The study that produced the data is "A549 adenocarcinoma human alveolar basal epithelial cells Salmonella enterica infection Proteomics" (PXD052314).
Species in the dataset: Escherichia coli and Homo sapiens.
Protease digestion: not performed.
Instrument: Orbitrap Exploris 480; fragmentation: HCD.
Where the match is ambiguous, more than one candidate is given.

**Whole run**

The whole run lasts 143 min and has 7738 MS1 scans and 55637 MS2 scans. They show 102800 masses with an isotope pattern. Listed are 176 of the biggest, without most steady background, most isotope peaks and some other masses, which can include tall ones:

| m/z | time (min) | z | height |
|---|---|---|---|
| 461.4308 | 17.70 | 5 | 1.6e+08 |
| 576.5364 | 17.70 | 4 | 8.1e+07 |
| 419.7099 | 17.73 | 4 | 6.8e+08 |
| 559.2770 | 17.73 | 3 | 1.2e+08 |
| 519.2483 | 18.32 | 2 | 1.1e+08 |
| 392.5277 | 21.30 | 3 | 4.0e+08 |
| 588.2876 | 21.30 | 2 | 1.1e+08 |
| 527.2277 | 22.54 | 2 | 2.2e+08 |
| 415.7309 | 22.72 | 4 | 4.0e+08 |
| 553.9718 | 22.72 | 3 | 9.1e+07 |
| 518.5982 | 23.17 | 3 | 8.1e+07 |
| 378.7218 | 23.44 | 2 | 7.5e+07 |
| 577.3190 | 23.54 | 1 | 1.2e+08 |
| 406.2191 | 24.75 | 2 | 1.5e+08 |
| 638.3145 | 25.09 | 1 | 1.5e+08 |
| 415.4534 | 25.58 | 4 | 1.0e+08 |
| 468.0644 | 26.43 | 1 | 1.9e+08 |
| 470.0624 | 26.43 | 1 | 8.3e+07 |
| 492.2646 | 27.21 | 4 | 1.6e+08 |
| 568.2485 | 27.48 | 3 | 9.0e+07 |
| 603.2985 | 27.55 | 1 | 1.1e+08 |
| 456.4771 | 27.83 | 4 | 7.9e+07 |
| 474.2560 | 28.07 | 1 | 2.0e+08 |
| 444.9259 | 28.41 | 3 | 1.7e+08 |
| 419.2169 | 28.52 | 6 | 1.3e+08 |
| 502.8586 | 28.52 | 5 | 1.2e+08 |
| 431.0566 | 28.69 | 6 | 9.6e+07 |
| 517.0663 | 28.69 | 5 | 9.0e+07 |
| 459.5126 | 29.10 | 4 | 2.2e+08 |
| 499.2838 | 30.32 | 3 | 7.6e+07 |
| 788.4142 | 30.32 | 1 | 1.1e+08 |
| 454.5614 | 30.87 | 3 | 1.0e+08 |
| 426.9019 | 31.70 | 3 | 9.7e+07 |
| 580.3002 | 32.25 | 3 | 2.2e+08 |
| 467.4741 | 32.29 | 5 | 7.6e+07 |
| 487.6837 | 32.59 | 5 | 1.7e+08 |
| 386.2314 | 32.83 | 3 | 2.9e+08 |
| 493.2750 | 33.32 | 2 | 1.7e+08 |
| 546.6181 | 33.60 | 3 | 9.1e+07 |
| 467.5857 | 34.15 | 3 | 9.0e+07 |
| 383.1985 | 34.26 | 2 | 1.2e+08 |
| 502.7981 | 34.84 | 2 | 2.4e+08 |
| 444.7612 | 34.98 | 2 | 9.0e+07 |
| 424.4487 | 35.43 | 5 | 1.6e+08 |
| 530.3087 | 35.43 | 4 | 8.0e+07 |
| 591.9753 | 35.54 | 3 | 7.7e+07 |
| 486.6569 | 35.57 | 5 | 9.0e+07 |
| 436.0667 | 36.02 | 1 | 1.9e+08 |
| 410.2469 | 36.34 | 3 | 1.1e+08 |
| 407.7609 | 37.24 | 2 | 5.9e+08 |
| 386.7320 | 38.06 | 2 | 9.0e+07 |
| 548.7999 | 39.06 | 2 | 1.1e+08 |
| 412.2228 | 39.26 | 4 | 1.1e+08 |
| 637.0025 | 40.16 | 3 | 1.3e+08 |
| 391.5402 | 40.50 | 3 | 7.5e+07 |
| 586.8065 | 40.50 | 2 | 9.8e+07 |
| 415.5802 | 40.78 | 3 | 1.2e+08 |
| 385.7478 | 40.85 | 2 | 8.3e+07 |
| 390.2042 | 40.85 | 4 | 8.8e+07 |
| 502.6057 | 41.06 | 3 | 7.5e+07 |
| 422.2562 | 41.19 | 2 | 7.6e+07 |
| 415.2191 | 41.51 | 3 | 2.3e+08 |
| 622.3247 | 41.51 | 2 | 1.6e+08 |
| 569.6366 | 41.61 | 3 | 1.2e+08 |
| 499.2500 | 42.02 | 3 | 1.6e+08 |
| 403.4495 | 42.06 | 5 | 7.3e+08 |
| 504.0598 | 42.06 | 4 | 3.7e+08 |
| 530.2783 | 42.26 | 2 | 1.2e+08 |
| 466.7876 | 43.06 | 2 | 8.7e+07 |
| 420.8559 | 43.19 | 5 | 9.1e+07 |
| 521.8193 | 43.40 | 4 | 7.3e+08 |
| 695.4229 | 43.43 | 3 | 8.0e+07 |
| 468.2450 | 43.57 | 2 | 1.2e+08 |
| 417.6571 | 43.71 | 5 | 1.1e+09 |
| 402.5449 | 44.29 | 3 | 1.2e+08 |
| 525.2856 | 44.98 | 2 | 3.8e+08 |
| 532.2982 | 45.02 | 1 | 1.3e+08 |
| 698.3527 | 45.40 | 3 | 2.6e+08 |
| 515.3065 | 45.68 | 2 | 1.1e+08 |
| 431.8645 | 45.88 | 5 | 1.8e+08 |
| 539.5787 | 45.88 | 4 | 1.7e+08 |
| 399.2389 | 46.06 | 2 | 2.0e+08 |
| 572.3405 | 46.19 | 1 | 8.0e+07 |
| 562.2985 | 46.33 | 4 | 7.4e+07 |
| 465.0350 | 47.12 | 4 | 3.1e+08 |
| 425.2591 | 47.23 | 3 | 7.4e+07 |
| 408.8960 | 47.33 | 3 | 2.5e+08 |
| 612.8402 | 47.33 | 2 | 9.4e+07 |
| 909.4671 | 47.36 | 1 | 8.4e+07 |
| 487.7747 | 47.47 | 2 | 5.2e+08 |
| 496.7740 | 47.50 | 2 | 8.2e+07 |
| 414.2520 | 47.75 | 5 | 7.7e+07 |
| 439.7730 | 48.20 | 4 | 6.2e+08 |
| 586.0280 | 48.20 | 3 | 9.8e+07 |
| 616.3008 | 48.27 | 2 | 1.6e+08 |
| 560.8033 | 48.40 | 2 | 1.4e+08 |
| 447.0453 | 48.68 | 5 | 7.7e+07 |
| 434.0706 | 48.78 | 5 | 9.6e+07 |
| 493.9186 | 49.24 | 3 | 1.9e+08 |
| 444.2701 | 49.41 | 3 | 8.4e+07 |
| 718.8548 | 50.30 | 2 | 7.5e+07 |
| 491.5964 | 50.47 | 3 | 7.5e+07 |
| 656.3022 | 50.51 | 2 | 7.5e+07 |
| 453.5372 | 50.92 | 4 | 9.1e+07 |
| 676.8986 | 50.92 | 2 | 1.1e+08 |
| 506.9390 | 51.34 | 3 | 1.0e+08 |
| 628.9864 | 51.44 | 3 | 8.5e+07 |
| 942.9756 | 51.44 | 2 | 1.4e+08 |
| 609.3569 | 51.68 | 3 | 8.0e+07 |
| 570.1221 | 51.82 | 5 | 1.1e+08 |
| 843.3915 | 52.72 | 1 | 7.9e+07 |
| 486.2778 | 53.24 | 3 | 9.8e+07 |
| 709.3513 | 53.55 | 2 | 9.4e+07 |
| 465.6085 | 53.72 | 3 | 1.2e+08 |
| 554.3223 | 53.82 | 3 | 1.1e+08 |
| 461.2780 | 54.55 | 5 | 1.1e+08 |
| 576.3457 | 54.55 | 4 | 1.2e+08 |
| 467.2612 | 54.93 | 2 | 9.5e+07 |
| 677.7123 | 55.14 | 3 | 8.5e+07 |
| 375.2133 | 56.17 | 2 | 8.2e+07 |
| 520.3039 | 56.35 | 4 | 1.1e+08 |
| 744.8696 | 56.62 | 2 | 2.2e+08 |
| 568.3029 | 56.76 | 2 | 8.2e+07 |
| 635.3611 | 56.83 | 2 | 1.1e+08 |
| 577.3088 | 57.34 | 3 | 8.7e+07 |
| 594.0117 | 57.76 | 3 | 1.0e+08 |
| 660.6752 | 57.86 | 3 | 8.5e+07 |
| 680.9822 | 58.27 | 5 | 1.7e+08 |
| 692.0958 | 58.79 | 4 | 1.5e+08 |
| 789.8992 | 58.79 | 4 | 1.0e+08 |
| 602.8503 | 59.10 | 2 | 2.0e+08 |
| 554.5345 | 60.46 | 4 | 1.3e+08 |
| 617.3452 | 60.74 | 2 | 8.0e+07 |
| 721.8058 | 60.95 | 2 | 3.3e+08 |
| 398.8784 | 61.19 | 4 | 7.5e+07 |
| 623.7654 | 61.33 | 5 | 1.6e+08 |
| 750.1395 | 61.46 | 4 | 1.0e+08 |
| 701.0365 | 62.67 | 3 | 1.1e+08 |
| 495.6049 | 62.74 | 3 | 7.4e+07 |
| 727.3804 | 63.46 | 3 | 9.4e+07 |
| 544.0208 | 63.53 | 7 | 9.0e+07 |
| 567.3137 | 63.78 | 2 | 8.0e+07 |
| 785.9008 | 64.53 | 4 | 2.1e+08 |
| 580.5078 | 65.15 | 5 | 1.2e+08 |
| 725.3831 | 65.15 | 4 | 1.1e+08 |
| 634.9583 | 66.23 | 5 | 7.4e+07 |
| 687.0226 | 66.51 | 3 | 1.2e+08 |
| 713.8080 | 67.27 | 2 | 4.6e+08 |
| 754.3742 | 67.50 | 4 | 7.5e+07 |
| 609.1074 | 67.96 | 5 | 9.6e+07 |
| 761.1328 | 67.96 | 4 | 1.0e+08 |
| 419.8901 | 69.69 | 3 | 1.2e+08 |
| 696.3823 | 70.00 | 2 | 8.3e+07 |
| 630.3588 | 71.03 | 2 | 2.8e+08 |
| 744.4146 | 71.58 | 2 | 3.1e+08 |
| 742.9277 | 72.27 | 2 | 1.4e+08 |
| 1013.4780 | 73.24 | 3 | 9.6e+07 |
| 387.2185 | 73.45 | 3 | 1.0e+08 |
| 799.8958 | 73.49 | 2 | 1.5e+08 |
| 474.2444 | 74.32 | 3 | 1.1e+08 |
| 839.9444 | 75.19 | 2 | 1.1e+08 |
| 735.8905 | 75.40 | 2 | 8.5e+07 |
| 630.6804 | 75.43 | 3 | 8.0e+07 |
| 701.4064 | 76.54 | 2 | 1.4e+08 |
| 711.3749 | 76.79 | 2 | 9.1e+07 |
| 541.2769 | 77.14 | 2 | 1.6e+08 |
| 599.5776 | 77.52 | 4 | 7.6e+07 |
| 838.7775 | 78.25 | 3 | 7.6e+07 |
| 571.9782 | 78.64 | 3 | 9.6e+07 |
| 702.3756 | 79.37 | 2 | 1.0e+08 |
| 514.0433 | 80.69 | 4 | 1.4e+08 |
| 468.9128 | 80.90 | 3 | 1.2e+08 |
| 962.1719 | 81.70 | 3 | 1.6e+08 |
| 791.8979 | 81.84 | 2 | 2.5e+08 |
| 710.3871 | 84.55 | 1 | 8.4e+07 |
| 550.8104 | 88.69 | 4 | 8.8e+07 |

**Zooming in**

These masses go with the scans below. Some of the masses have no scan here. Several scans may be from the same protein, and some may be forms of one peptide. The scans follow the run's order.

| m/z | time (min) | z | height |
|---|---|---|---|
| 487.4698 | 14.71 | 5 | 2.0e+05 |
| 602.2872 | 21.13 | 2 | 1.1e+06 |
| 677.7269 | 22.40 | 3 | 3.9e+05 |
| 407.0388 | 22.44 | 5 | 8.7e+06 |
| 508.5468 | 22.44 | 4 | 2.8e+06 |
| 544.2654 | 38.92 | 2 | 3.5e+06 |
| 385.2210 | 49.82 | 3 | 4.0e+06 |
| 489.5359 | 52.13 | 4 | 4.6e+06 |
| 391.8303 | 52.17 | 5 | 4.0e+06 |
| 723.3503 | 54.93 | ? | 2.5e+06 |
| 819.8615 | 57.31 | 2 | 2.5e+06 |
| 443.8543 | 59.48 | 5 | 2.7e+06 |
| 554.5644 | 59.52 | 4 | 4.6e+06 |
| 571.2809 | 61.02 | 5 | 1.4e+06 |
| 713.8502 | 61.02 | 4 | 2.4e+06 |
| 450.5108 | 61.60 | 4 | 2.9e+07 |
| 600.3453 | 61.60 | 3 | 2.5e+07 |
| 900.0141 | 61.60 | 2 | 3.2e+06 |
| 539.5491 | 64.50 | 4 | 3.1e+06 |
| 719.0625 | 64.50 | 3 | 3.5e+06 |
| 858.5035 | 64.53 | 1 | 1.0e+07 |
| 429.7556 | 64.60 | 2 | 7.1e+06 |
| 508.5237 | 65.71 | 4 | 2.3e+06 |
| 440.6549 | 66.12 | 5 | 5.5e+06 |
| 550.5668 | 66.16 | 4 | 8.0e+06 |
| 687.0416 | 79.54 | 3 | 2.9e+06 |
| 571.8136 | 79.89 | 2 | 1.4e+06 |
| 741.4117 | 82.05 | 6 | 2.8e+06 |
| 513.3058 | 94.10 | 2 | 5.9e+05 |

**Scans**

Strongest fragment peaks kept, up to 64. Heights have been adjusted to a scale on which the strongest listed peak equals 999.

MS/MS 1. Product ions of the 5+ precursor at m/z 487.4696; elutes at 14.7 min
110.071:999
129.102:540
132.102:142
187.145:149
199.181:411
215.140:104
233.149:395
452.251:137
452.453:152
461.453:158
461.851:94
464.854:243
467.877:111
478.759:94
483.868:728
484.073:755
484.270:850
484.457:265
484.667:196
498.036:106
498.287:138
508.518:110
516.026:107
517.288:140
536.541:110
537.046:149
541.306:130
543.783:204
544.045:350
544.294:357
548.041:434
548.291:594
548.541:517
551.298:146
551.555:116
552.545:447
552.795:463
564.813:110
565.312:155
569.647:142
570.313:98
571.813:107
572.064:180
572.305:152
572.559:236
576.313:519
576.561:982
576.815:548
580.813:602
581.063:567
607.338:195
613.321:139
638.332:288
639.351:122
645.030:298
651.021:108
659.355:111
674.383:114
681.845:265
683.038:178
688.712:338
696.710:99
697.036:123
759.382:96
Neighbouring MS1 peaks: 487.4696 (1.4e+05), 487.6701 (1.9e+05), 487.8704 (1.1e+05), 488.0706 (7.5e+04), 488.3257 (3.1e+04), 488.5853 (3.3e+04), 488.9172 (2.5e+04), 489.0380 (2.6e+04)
Putative IDs: no peptide assigned

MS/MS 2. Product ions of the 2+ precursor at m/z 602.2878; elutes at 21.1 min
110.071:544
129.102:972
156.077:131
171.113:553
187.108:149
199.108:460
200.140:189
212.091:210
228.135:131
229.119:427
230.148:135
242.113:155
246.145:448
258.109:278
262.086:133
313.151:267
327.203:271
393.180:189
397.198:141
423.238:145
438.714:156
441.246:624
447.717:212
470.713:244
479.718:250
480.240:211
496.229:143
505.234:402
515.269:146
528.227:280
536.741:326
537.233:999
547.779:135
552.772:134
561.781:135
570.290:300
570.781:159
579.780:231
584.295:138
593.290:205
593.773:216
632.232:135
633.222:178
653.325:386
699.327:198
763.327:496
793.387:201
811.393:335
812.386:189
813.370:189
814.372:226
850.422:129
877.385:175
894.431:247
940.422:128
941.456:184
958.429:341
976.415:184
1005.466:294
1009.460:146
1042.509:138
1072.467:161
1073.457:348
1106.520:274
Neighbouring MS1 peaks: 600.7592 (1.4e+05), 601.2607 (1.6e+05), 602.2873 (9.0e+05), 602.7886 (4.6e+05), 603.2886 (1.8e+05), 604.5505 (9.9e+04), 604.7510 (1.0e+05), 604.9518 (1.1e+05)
Putative IDs:
#1 PTKNPDGTM(ox)NL, 0.99
Fragment assignments: a2 171.113; b2 199.108; y2-H2O 228.135; y2-NH3 229.119; internal TK 230.148; y2 246.145; internal M(ox)N 262.086; b3 327.203; y3 393.180; b8-H2O++ 397.198; b4-H2O 423.238; b4 441.246; b9-H2O++ 470.713; b9++ 479.718; b10-NH3++ 528.227; b10++ 536.741; prec-CH4SO++ 570.290; prec-NH3++ 593.773; internal PDGTM(ox)N 632.232; b6 653.325; y7-CH4SO 699.327; y7 763.327; b8-H2O 793.387; b8 811.393; y8-CH4SO 813.370; b9-CH4SO 894.431; b9-H2O 940.422; b9 958.429; y9 1005.466; b10 1072.467; y10 1106.520

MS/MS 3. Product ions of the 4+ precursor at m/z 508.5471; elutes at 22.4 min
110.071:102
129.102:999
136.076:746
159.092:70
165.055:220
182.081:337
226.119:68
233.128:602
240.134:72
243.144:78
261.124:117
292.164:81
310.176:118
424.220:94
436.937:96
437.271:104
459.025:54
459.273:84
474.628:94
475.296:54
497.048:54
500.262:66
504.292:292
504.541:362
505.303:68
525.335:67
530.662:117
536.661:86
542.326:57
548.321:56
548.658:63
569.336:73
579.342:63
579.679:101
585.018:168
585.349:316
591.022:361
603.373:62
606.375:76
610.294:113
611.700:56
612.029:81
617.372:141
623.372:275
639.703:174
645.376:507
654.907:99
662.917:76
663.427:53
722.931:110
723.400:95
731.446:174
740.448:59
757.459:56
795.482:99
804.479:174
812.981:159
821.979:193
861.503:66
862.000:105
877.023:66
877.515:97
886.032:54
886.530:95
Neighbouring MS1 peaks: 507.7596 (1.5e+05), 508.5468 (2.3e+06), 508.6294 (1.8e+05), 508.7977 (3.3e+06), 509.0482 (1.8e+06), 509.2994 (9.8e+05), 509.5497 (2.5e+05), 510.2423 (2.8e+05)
Putative IDs:
#1 PYKEKHRKLKLWNKY, 0.99
Fragment assignments: imm H 110.071; imm Y 136.076; imm W 159.092; y1 182.081; a2 233.128; internal NK 243.144; b2 261.124; y2-H2O 292.164; y2 310.176; y3 424.220; b10+++ 436.937; b10+++ isotope 437.271; b11+++ 474.628; prec-NH3++++ 504.292; prec-NH3++++ isotope 504.541; y11+++ 505.303; b12+++ 536.661; y12+++ 548.321; y12+++ isotope 548.658; y13+++ 591.022; y4 610.294; b14+++ 617.372; y14+++ 645.376; b10++ 654.907; y11++ 757.459; b12-H2O++ 795.482; b12++ 804.479; y12-H2O++ 812.981; y12++ 821.979; b13++ 861.503; b13++ isotope 862.000; y13-H2O++ 877.023; y13-NH3++ 877.515; y13++ 886.032; y13++ isotope 886.530

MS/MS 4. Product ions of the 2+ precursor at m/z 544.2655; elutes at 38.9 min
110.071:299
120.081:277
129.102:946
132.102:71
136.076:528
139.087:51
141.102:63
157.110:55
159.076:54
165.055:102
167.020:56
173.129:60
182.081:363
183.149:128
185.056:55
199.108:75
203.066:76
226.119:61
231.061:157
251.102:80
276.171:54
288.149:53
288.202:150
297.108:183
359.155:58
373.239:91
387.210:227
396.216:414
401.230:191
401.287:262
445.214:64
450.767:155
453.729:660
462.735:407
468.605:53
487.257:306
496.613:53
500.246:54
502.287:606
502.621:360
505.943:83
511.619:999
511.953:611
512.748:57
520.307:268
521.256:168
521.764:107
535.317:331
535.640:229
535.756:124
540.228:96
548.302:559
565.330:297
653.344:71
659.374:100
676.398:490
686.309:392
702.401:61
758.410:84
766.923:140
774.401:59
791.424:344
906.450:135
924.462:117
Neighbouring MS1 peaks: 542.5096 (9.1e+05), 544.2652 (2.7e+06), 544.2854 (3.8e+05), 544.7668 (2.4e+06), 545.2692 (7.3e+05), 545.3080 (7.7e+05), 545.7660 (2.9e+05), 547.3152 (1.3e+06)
Putative IDs:
#1 RMLFKDDY, 0.99
Fragment assignments: imm F 120.081; imm Y 136.076; y1 182.081; b2 288.149; y2 297.108; internal KDD 359.155; a3 373.239; b6-H2O++ 387.210; b6++ 396.216; b3 401.230; b7-NH3++ 445.214; b7++ 453.729; a4 520.307; prec-NH3++ 535.756; y4 540.228; b4 548.302; b5-NH3 659.374; b5 676.398; b6-NH3 774.401; b6 791.424; b7 906.450

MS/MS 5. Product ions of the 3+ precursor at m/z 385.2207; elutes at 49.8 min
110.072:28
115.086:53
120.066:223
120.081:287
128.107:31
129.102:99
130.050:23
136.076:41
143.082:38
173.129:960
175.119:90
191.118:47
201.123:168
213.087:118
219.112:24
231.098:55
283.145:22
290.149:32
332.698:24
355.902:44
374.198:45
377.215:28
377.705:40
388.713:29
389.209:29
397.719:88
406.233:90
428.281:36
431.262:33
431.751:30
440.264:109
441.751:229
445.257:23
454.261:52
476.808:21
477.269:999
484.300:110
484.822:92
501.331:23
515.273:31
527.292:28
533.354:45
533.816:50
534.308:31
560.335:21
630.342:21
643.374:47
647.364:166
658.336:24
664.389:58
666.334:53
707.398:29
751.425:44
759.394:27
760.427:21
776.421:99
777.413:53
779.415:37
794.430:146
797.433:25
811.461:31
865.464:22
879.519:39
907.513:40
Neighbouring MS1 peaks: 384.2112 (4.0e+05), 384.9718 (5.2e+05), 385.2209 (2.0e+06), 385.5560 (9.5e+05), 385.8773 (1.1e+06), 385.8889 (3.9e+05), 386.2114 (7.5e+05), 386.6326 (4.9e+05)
Putative IDs:
#1 SLAAFYGRLR, 0.99
Fragment assignments: internal AA-CO 115.086; imm F 120.081; imm Y 136.076; internal AA 143.082; a2 173.129; y1 175.119; internal AF-CO 191.118; b2 201.123; internal AF 219.112; internal AAF 290.149; y5++ 332.698; y6-NH3++ 397.719; y6++ 406.233; y7++ 441.751; y8++ 477.269; y4-NH3 484.300; y4 501.331; y9++ 533.816; y5-NH3 647.364; y5 664.389; y6-NH3 794.430; y6 811.461; y7-NH3 865.464

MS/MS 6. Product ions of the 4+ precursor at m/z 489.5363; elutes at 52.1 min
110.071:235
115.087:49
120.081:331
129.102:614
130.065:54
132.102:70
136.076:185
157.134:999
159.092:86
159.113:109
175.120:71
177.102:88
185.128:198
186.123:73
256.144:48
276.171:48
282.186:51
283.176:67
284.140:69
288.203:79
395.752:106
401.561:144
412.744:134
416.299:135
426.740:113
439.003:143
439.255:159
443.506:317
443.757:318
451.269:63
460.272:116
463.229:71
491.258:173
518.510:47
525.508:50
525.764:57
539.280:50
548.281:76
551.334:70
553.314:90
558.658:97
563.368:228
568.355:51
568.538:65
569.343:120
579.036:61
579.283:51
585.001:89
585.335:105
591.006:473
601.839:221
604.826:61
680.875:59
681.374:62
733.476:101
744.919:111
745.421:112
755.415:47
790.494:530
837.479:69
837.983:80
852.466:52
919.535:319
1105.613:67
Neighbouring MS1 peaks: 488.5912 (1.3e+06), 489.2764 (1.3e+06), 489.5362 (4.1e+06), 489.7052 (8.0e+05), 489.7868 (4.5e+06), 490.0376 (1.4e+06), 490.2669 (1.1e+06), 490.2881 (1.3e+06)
Putative IDs:
#1 AIPGKKGTPWEGGLFKLR, 0.99
Fragment assignments: imm F 120.081; a2 157.134; imm W 159.092; y1 175.120; b2 185.128; internal GK 186.123; internal PW-CO 256.144; internal FK 276.171; b3 282.186; internal PGK 283.176; internal PW 284.140; y2 288.203; y7++ 395.752; y10+++ 401.561; y3 416.299; y16++++ 443.506; y16++++ isotope 443.757; y8-H2O++ 451.269; y8++ 460.272; y9++ 553.314; y15+++ 558.658; y4 563.368; internal PGKKGT 569.343; y16+++ 591.006; y10++ 601.839; y12++ 680.875; y12++ isotope 681.374; y6 733.476; y13++ 744.919; y13++ isotope 745.421; y7 790.494; y15++ 837.479; y15++ isotope 837.983; y8 919.535; y9 1105.613

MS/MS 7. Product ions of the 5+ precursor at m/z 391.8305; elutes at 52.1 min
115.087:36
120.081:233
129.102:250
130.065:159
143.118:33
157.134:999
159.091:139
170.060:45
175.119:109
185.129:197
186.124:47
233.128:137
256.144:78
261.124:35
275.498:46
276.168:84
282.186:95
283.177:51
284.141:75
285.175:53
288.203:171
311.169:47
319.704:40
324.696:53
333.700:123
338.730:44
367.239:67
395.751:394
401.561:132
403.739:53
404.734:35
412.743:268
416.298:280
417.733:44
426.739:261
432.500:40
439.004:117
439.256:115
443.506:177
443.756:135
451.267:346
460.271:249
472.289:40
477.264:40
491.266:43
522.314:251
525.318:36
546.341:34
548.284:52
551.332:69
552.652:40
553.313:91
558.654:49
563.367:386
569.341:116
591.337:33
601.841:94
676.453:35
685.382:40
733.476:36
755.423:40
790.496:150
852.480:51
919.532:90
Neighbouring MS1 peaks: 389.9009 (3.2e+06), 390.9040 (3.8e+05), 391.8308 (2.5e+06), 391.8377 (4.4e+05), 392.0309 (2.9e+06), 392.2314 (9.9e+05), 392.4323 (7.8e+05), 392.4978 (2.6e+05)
Same neutral mass as scan 6, in a different charge state and at about the same time. Shared peaks include scan 6's y7, y7++, y8, y8++, y9++, y10++, y10+++ and y15+++.
Putative IDs:
#1 AIPGKKGTPWEGGLFKLR, 0.99
Fragment assignments: imm F 120.081; a2 157.134; imm W 159.091; y1 175.119; b2 185.129; internal GK 186.124; internal PW-CO 256.144; internal PGK 283.177; internal PW 284.141; y2 288.203; y5++ 338.730; y6++ 367.239; y7++ 395.751; y10+++ 401.561; y3 416.298; y8-H2O++ 451.267; y8++ 460.271; y4-NH3 546.341; y9++ 553.313; y15+++ 558.654; y4 563.367; internal PGKKGT 569.341; y10++ 601.841; y5 676.453; y6 733.476; y7 790.496; y8 919.532

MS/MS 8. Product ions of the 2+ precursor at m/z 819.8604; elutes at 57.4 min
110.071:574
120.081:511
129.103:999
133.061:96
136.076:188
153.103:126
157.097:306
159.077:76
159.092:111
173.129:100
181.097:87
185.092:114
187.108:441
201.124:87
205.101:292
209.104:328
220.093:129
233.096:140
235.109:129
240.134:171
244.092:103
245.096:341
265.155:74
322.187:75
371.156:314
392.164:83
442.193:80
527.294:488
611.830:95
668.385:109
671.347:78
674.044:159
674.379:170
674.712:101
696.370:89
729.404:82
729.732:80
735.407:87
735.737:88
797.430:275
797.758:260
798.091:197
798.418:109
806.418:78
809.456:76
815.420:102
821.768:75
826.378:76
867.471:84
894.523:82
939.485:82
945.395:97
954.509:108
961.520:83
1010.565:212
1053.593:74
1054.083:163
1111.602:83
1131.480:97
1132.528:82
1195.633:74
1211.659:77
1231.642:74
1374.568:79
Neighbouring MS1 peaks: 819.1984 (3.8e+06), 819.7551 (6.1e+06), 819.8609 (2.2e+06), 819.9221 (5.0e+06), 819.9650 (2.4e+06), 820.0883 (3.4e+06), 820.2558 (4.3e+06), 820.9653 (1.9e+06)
Putative IDs: unknown

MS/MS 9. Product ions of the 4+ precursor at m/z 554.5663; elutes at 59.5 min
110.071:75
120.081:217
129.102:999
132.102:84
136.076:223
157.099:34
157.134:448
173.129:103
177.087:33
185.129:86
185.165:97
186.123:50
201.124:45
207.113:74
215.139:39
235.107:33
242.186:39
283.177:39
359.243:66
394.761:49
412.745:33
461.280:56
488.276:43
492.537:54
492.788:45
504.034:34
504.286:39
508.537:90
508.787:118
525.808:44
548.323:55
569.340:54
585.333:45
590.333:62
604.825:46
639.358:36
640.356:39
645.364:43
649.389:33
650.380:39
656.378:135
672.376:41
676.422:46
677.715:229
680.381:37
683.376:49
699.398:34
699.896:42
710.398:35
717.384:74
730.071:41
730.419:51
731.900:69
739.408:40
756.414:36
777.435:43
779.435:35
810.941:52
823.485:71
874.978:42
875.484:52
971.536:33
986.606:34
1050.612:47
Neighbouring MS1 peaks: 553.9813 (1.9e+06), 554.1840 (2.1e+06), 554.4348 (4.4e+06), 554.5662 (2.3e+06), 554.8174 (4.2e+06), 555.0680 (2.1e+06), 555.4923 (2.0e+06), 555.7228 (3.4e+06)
Against scan 7, the neutral mass is about 260.12 Da heavier. Recurring here: scan 7's b2. Shifted by that mass, divided by the ion's charge: scan 7's y2 to 548.323 (y4 here), y3 to 676.422 (y5 here), y4 to 823.485 (y6 here), y7 to 1050.612 (y9 here), y7++ to 525.808 (y9++ here).
Putative IDs:
#1 AIPGKKGTPWEGGLFKLRM(ox)L, 0.99
Fragment assignments: imm F 120.081; y1 132.102; a2 157.134; b2 185.129; y2-CH4SO 215.139; internal PGK 283.177; y12+++ 488.276; y18++++ 508.537; y18++++ isotope 508.787; y9++ 525.808; y4 548.323; internal PGKKGT 569.340; y10++ 590.333; b13++ 640.356; y17+++ 645.364; y5 676.422; y18+++ 677.715; y11++ 683.376; y12-CH4SO++ 699.896; y12++ 731.900; y14++ 810.941; y6 823.485; y15++ 874.978; y15++ isotope 875.484; y9 1050.612

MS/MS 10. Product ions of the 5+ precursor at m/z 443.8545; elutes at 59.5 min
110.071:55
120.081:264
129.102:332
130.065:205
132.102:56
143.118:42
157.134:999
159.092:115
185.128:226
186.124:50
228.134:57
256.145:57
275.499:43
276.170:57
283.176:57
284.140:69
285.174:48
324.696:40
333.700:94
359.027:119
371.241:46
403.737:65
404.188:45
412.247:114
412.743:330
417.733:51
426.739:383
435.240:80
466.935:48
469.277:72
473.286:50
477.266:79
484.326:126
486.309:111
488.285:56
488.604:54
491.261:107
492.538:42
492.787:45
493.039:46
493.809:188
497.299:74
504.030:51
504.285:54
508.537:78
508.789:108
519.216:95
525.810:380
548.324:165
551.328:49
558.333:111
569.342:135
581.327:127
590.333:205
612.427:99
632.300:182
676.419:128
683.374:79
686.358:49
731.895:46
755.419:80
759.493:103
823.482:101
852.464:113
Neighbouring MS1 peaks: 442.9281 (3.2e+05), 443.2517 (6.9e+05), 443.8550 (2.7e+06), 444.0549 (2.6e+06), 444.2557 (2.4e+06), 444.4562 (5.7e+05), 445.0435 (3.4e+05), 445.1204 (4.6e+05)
The same neutral mass as scan 9, in a different charge state and at about the same time. The peaks in common include scan 9's y1, y4, y5, y6, y9++, y10++, y11++ and y12++.
Putative IDs:
#1 AIPGKKGTPWEGGLFKLRM(ox)L, 0.99
Fragment assignments: imm F 120.081; y1 132.102; a2 157.134; imm W 159.092; b2 185.128; internal GK 186.124; internal GGL 228.134; internal PW-CO 256.145; internal FK 276.170; internal PGK 283.176; internal PW 284.140; y3-CH4SO 371.241; y6-NH3++ 403.737; y6++ 412.247; y3 435.240; y4-CH4SO 484.326; y9-CH4SO++ 493.809; y8++ 497.299; y9++ 525.810; y4 548.324; y10-CH4SO++ 558.333; internal PGKKGT 569.342; y10-H2O++ 581.327; y10++ 590.333; y5 676.419; y11++ 683.374; y12++ 731.895; y6-CH4SO 759.493; y6 823.482

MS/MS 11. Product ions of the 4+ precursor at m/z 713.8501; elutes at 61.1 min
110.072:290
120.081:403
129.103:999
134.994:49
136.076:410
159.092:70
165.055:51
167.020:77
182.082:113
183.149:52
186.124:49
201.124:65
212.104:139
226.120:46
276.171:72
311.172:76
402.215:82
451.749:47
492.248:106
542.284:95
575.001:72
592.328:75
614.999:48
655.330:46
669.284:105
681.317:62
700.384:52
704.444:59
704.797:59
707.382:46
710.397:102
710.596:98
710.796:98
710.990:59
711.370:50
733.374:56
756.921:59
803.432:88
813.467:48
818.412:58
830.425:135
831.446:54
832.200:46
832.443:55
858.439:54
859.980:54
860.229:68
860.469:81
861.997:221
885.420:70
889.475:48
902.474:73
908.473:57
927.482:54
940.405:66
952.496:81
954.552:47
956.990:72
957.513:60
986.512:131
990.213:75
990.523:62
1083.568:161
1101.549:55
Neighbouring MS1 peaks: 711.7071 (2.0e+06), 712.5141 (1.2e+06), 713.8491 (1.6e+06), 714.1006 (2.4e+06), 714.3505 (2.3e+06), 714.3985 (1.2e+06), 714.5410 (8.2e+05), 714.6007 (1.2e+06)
Putative IDs:
#1 FKDDYPSSPPKCKFEPPLFHPNVY, 0.90
Fragment assignments: imm H 110.072; imm F 120.081; imm Y 136.076; y1 182.082; b2 276.171; internal PNV 311.172; y4 492.248; y9++ 542.284; internal PPLFH 592.328; b5 669.284; internal PKCKFE 733.374; b15++ 885.420; y15++ 908.473; b8 940.405; y16++ 956.990; y8 986.512; y9 1083.568

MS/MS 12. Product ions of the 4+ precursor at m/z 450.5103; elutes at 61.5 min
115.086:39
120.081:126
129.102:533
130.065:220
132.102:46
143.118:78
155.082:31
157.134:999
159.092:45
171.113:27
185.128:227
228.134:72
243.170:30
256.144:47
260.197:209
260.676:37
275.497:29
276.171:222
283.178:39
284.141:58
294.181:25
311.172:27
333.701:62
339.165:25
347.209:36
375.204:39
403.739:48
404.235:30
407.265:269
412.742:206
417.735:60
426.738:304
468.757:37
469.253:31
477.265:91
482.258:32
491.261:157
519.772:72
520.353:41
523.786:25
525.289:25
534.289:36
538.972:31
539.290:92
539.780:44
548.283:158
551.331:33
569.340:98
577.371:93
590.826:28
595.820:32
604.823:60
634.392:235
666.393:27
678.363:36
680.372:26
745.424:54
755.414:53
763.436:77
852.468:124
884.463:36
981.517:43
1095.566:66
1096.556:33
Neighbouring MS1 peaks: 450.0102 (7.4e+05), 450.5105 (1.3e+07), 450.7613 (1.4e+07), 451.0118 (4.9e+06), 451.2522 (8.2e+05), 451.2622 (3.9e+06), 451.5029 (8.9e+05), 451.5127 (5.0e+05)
Compared with scan 6, the neutral mass is about 156.10 Da lighter. The peaks in common include scan 6's b2. Moved by the same mass: that scan's y2 to 132.102 (y1 here), y3 to 260.197 (y2 here), y4 to 407.265 (y3 here), y6 to 577.371 (y5 here), y7 to 634.392 (y6 here).
Putative IDs:
#1 AIPGKKGTPWEGGLFKL, 0.99
Fragment assignments: imm F 120.081; y1 132.102; internal GL-CO 143.118; internal PG 155.082; a2 157.134; imm W 159.092; internal GL 171.113; b2 185.128; internal GGL 228.134; y2-NH3 243.170; internal PW-CO 256.144; y2 260.197; y4++ 260.676; internal FK 276.171; internal PGK 283.178; internal PW 284.141; internal GGLF 375.204; y3 407.265; y4 520.353; y9++ 523.786; y15+++ 538.972; internal PGKKGT 569.340; y5 577.371; y6 634.392; y7-H2O 745.424; y7 763.436

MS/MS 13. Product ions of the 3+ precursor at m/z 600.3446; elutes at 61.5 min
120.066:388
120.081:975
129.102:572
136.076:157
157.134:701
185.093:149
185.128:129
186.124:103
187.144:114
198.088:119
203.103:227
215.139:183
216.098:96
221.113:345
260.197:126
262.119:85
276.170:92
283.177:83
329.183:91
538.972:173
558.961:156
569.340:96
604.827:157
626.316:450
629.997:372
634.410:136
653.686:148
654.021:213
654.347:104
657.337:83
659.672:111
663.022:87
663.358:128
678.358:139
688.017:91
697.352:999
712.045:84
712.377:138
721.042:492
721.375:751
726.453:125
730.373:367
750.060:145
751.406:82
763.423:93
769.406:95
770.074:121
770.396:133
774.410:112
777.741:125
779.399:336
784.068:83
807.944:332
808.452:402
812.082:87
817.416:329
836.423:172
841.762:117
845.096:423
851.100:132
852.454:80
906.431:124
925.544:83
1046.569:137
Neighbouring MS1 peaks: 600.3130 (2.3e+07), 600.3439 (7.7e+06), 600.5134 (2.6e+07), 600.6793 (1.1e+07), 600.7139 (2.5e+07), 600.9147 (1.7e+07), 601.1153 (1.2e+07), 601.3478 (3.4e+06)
The same neutral mass as scan 12, in a different charge state and at about the same time. The peaks in common include scan 12's b2, y2, y7 and y15+++.
Putative IDs:
#1 AIPGKKGTPWEGGLFKL, 0.90
Fragment assignments: imm F 120.081; a2 157.134; b2 185.128; y2 260.197; y15+++ 538.972; b7-H2O 634.410; y7 763.423; y15++ 807.944; y15++ isotope 808.452; y9 1046.569

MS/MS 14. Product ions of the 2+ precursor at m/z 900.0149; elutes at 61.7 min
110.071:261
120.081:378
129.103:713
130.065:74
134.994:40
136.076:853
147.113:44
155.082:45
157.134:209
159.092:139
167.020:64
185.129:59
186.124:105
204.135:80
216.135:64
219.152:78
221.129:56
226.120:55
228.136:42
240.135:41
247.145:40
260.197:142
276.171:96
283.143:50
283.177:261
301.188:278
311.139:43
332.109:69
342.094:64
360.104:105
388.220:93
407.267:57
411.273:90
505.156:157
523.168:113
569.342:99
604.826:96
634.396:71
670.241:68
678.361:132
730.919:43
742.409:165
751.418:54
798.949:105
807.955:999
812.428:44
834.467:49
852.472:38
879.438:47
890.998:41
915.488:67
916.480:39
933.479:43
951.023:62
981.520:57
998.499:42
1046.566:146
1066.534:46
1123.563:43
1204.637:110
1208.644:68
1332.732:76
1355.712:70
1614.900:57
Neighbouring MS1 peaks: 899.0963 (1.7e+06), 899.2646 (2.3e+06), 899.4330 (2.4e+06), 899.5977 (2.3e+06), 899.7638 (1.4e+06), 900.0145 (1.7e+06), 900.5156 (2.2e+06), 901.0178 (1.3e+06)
The same neutral mass as scan 12, in a different charge state and at about the same time. The peaks in common include scan 12's b2, y2, y3 and y6.
Putative IDs:
#1 AIPGKKGTPWEGGLFKL, 0.99
Fragment assignments: imm F 120.081; a2 157.134; imm W 159.092; b2 185.129; internal GGL 228.136; y2 260.197; internal PGK 283.177; y3 407.267; internal PGKK 411.273; internal PGKKGT 569.342; y6 634.396; y13++ 730.919; y15-H2O++ 798.949; y15++ 807.955; b16++ 834.467; y9 1046.566; y11 1204.637; y12 1332.732; y15 1614.900

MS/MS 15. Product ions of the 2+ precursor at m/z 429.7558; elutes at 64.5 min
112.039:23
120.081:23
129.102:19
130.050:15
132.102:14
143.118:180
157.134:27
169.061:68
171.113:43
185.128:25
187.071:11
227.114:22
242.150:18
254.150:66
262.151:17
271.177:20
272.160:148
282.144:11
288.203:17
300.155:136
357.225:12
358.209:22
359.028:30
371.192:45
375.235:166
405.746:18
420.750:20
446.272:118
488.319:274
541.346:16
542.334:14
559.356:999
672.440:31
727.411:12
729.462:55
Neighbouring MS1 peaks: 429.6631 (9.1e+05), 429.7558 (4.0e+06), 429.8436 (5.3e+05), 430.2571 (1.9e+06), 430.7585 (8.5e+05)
Putative IDs:
#1 (ac)-SGIALSRL, 0.99
Fragment assignments: b1 130.050; y1 132.102; internal GI-CO 143.118; internal IA-CO 157.134; b2-H2O 169.061; internal GI 171.113; internal IA 185.128; b2 187.071; internal GIA 242.150; y2-NH3 271.177; a3 272.160; b3-H2O 282.144; y2 288.203; b3 300.155; y3-H2O 357.225; y3-NH3 358.209; b4 371.192; y3 375.235; prec-H2O++ 420.750; y4 488.319; y5-H2O 541.346; y5-NH3 542.334; y5 559.356; y6 672.440; b7 727.411; y7 729.462

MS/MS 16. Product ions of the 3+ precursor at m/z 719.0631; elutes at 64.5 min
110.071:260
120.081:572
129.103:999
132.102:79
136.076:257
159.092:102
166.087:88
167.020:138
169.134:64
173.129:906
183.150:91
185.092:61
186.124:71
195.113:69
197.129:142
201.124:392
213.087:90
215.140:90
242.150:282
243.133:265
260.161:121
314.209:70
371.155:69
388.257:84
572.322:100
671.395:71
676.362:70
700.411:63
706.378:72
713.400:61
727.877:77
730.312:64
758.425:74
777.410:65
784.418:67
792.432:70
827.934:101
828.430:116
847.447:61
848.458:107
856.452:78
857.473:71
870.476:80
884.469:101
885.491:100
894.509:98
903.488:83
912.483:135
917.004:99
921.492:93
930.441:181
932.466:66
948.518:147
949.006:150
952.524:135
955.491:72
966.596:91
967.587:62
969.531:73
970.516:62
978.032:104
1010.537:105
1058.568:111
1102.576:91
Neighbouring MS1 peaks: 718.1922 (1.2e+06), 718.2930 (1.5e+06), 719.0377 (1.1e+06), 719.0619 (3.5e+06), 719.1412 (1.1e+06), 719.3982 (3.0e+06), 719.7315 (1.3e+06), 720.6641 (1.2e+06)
Putative IDs:
#1 SILEEDKDWRPAITIKQI, 0.90
Fragment assignments: y1 132.102; imm W 159.092; a2 173.129; b2 201.124; y2-H2O 242.150; y2-NH3 243.133; y2 260.161; b3 314.209; y3 388.257; b13++ 777.410; b14++ 827.934; b14++ isotope 828.430; y14-NH3++ 848.458; b15++ 884.469; y15-H2O++ 912.483; y15++ 921.492; b8 930.441; b16++ 948.518; y16-NH3++ 969.531; y16++ 978.032

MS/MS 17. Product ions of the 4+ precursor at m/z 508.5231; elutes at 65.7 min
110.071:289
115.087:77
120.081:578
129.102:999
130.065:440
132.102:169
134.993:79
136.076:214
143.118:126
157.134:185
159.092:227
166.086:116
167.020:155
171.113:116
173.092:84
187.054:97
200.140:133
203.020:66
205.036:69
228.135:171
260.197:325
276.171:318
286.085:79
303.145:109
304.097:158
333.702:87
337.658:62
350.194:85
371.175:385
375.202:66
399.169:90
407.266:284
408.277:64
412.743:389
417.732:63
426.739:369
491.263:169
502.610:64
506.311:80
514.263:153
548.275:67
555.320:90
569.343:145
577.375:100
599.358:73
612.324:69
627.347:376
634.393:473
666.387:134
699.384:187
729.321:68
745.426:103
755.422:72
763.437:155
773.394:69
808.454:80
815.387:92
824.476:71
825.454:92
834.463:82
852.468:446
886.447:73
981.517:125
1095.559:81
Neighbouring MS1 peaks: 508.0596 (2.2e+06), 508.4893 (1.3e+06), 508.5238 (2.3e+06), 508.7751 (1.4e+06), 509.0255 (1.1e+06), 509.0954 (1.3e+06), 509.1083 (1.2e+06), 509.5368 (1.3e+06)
Relative to scan 14, this peptide measures about 232.05 Da heavier. Recurring here: that scan's y2, y3 and y6.
Putative IDs:
#1 ECAIPGKKGTPWEGGLFKL, 0.90
Fragment assignments: imm F 120.081; y1 132.102; imm W 159.092; internal GGL 228.135; y2 260.197; b3-H2O 286.085; b3 304.097; internal GGLF 375.202; b4-H2O 399.169; y3 407.266; internal PGKKGT 569.343; y5 577.375; y6 634.393; y7-H2O 745.426; y7 763.437; b17++ 886.447

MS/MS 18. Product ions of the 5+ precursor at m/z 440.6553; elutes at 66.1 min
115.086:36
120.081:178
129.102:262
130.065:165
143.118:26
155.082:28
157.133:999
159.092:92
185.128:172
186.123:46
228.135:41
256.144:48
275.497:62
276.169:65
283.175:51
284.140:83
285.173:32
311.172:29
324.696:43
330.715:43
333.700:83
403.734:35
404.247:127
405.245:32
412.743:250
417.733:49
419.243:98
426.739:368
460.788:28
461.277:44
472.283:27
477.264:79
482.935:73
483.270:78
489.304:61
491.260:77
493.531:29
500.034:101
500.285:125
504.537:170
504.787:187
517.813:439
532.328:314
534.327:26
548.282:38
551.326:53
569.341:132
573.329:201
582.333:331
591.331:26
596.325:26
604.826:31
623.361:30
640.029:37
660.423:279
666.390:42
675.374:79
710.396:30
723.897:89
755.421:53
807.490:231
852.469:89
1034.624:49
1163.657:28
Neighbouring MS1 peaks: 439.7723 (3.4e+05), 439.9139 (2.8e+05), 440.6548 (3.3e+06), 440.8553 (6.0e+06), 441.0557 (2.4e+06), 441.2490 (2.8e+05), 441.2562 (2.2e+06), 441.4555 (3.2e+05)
Compared with scan 9, this peptide measures about 16.00 Da lighter. The peaks in common include scan 9's b2. Shifted by that mass, divided by the ion's charge: scan 9's y4 to 532.328, y5 to 660.423, y6 to 807.490, y9 to 1034.624, y9++ to 517.813.
Putative IDs:
#1 AIPGKKGTPWEGGLFKLRML, 0.99
Fragment assignments: imm F 120.081; internal PG 155.082; a2 157.133; imm W 159.092; b2 185.128; internal GK 186.123; internal GGL 228.135; internal PW-CO 256.144; internal FK 276.169; internal PGK 283.175; internal PW 284.140; y5++ 330.715; y6++ 404.247; y3 419.243; y7++ 460.788; y12+++ 482.935; y12+++ isotope 483.270; y8++ 489.304; y9++ 517.813; y4 532.328; internal PGKKGT 569.341; y10-H2O++ 573.329; y10++ 582.333; y17+++ 640.029; y5 660.423; y11++ 675.374; y12++ 723.897; y6 807.490; y9 1034.624; y10 1163.657

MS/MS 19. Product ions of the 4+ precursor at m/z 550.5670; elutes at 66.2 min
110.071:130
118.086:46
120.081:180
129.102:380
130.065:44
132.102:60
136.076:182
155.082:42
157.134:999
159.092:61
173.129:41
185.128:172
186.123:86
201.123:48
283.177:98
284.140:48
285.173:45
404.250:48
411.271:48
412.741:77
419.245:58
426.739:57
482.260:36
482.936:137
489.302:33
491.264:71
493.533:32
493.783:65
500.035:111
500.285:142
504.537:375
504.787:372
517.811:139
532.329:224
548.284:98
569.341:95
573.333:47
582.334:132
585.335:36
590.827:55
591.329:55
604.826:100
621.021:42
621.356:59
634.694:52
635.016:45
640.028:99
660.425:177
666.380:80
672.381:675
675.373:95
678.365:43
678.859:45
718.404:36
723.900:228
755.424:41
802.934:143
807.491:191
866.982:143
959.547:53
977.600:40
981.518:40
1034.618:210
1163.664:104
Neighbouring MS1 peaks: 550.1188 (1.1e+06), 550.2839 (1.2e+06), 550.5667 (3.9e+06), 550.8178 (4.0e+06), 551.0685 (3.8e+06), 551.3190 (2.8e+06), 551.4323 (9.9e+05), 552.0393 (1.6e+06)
Same neutral mass as scan 18, in a different charge state and at about the same time. Shared peaks include scan 18's y9, y9++, y10, y10++, y11++, y12++, y12+++ and y17+++.
Putative IDs:
#1 AIPGKKGTPWEGGLFKLRML, 0.99
Fragment assignments: imm F 120.081; y1 132.102; internal PG 155.082; a2 157.134; imm W 159.092; b2 185.128; internal GK 186.123; internal PGK 283.177; internal PW 284.140; y6++ 404.250; internal PGKK 411.271; y3 419.245; y12+++ 482.936; y8++ 489.302; y18++++ 504.537; y18++++ isotope 504.787; y9++ 517.811; y4 532.329; internal PGKKGT 569.341; y10-H2O++ 573.333; y10++ 582.334; y16+++ 621.021; y16+++ isotope 621.356; y17+++ 640.028; y5 660.425; y18+++ 672.381; y11++ 675.373; y12++ 723.900; y14++ 802.934; y6 807.491; y15++ 866.982; y17++ 959.547; y8 977.600; y9 1034.618; y10 1163.664

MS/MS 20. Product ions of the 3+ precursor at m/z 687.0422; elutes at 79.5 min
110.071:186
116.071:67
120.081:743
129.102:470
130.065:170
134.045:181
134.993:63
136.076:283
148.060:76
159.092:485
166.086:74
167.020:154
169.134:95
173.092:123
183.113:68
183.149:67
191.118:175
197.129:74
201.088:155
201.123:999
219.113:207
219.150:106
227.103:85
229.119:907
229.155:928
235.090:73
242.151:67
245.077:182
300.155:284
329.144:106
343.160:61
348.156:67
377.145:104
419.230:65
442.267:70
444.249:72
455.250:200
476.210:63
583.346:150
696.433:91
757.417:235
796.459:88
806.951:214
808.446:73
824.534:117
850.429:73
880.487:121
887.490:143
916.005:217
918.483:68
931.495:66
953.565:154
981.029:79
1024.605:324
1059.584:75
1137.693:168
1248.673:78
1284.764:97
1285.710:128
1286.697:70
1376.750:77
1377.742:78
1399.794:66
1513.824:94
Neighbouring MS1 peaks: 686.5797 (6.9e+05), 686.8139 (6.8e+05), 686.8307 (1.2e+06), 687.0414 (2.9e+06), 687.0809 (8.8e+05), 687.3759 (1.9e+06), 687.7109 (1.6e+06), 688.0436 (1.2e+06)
Putative IDs:
#1 VEAFVNDFLAEKLKPEPI, 0.99
Fragment assignments: imm F 120.081; internal EA-CO 173.092; internal AF-CO 191.118; internal EA 201.088; a2 201.123; internal AF 219.113; internal PE 227.103; b2 229.119; y2 229.155; b3 300.155; internal VND 329.144; internal EAF 348.156; internal NDF 377.145; internal LAEK 442.267; y4 455.250; y5 583.346; y6 696.433; y13++ 757.417; y14++ 806.951; y7 824.534; y15++ 880.487; y16++ 916.005; y8 953.565; y9 1024.605; y10 1137.693; y11 1284.764; y12 1399.794; y13 1513.824

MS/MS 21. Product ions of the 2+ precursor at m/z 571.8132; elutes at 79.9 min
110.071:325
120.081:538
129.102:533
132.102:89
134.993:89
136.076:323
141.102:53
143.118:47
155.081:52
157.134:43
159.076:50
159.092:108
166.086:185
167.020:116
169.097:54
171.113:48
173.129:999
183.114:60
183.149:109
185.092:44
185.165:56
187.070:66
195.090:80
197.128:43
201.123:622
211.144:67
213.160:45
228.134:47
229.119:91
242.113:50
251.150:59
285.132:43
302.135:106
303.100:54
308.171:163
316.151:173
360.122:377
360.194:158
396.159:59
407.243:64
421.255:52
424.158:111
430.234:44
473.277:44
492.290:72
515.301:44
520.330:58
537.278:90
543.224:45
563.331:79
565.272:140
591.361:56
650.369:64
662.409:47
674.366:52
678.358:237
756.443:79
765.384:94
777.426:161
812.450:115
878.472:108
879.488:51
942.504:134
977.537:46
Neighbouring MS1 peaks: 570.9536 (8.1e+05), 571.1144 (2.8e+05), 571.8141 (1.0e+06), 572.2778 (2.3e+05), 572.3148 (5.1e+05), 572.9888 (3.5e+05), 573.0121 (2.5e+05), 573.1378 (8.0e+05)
Putative IDs:
#1 SLDAALGHLVF, 0.99
Fragment assignments: imm H 110.071; imm F 120.081; internal LG-CO 143.118; internal DA-CO 159.076; y1 166.086; internal LG 171.113; a2 173.129; b2-H2O 183.114; internal LV-CO 185.165; internal DA 187.070; internal GH 195.090; b2 201.123; internal LV 213.160; internal LD 229.119; internal HL 251.150; internal LGH 308.171; b3 316.151; internal GHLV 407.243; internal LGHL 421.255; y4 515.301; y7 756.443; b8 765.384; b9 878.472; y9 942.504; b10 977.537

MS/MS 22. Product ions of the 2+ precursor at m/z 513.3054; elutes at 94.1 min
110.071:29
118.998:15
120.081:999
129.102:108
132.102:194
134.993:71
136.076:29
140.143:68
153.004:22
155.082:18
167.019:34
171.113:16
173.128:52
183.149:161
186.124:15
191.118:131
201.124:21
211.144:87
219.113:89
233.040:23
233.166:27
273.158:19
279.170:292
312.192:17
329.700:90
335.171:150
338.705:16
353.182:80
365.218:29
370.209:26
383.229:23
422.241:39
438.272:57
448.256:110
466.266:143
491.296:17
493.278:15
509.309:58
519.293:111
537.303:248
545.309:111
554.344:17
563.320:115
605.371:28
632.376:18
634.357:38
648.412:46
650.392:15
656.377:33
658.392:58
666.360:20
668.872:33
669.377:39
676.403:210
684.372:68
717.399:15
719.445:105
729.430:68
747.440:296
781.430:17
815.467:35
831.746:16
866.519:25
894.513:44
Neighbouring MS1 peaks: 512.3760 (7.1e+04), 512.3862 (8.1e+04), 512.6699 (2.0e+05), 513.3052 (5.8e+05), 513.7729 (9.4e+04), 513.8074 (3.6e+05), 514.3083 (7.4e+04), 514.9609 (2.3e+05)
Putative IDs:
#1 PLPGPTLAFL, 0.98
Fragment assignments: imm F 120.081; y1 132.102; internal PG 155.082; a2 183.149; internal AF-CO 191.118; b2 211.144; internal AF 219.113; y2 279.170; internal PTL 312.192; internal PGPT 353.182; b4 365.218; internal PTLA 383.229; internal PGPTL 466.266; internal PGPTLA 537.303; b6-H2O 545.309; b6 563.320; a7 648.412; b7-H2O 658.392; b7 676.403; a8 719.445; b8-H2O 729.430; b8 747.440; y8 815.467; a9 866.519; b9 894.513

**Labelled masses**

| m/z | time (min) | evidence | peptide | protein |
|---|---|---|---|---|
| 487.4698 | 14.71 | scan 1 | unlabelled | - |
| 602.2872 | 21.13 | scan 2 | PTKNPDGTM(ox)NL | UBE2I |
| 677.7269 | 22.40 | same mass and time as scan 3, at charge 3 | PYKEKHRKLKLWNKY | NXN |
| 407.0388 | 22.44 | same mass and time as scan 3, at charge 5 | PYKEKHRKLKLWNKY | NXN |
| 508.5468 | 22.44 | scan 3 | PYKEKHRKLKLWNKY | NXN |
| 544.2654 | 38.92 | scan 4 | RMLFKDDY | UBE2I |
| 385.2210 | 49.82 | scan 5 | SLAAFYGRLR | NXN |
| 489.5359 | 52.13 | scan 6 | AIPGKKGTPWEGGLFKLR | UBE2I |
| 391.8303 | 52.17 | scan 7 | AIPGKKGTPWEGGLFKLR | UBE2I |
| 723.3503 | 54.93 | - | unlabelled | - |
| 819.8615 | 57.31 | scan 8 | unlabelled | - |
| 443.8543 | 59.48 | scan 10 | AIPGKKGTPWEGGLFKLRM(ox)L | UBE2I |
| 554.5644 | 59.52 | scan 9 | AIPGKKGTPWEGGLFKLRM(ox)L | UBE2I |
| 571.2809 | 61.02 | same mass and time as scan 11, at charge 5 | FKDDYPSSPPKCKFEPPLFHPNVY | UBE2I |
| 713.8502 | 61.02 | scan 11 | FKDDYPSSPPKCKFEPPLFHPNVY | UBE2I |
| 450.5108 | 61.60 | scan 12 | AIPGKKGTPWEGGLFKL | UBE2I |
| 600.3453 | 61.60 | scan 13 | AIPGKKGTPWEGGLFKL | UBE2I |
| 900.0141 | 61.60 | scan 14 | AIPGKKGTPWEGGLFKL | UBE2I |
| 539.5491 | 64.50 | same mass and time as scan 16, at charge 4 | SILEEDKDWRPAITIKQI | UBE2I |
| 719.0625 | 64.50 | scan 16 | SILEEDKDWRPAITIKQI | UBE2I |
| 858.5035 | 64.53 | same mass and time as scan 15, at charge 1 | (ac)-SGIALSRL | UBE2I |
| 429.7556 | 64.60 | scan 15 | (ac)-SGIALSRL | UBE2I |
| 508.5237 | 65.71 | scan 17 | ECAIPGKKGTPWEGGLFKL | UBE2I |
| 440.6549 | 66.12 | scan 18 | AIPGKKGTPWEGGLFKLRML | UBE2I |
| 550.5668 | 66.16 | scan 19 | AIPGKKGTPWEGGLFKLRML | UBE2I |
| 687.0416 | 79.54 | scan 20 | VEAFVNDFLAEKLKPEPI | NXN |
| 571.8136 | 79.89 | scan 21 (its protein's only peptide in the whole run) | SLDAALGHLVF | RAP1GAP (rests on one peptide) |
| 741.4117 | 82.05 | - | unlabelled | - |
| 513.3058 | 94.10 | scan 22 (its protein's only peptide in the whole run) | PLPGPTLAFL | MMACHC (rests on one peptide) |

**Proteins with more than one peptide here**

- Scans 2, 4, 6, 7, 9, 10, 11, 12, 13, 14, 15, 16, 17, 18 and 19: 9 peptides of SUMO-conjugating enzyme UBC9 (UBE2I, P63279). These scans cover residues 2-9, 28-38, 42-87 and 95-112 of its 158 residues.
- Scans 3, 5 and 20: 3 peptides of Nucleoredoxin (NXN, Q6DKJ4). These scans cover residues 52-61, 113-127 and 418-435 of its 435 residues.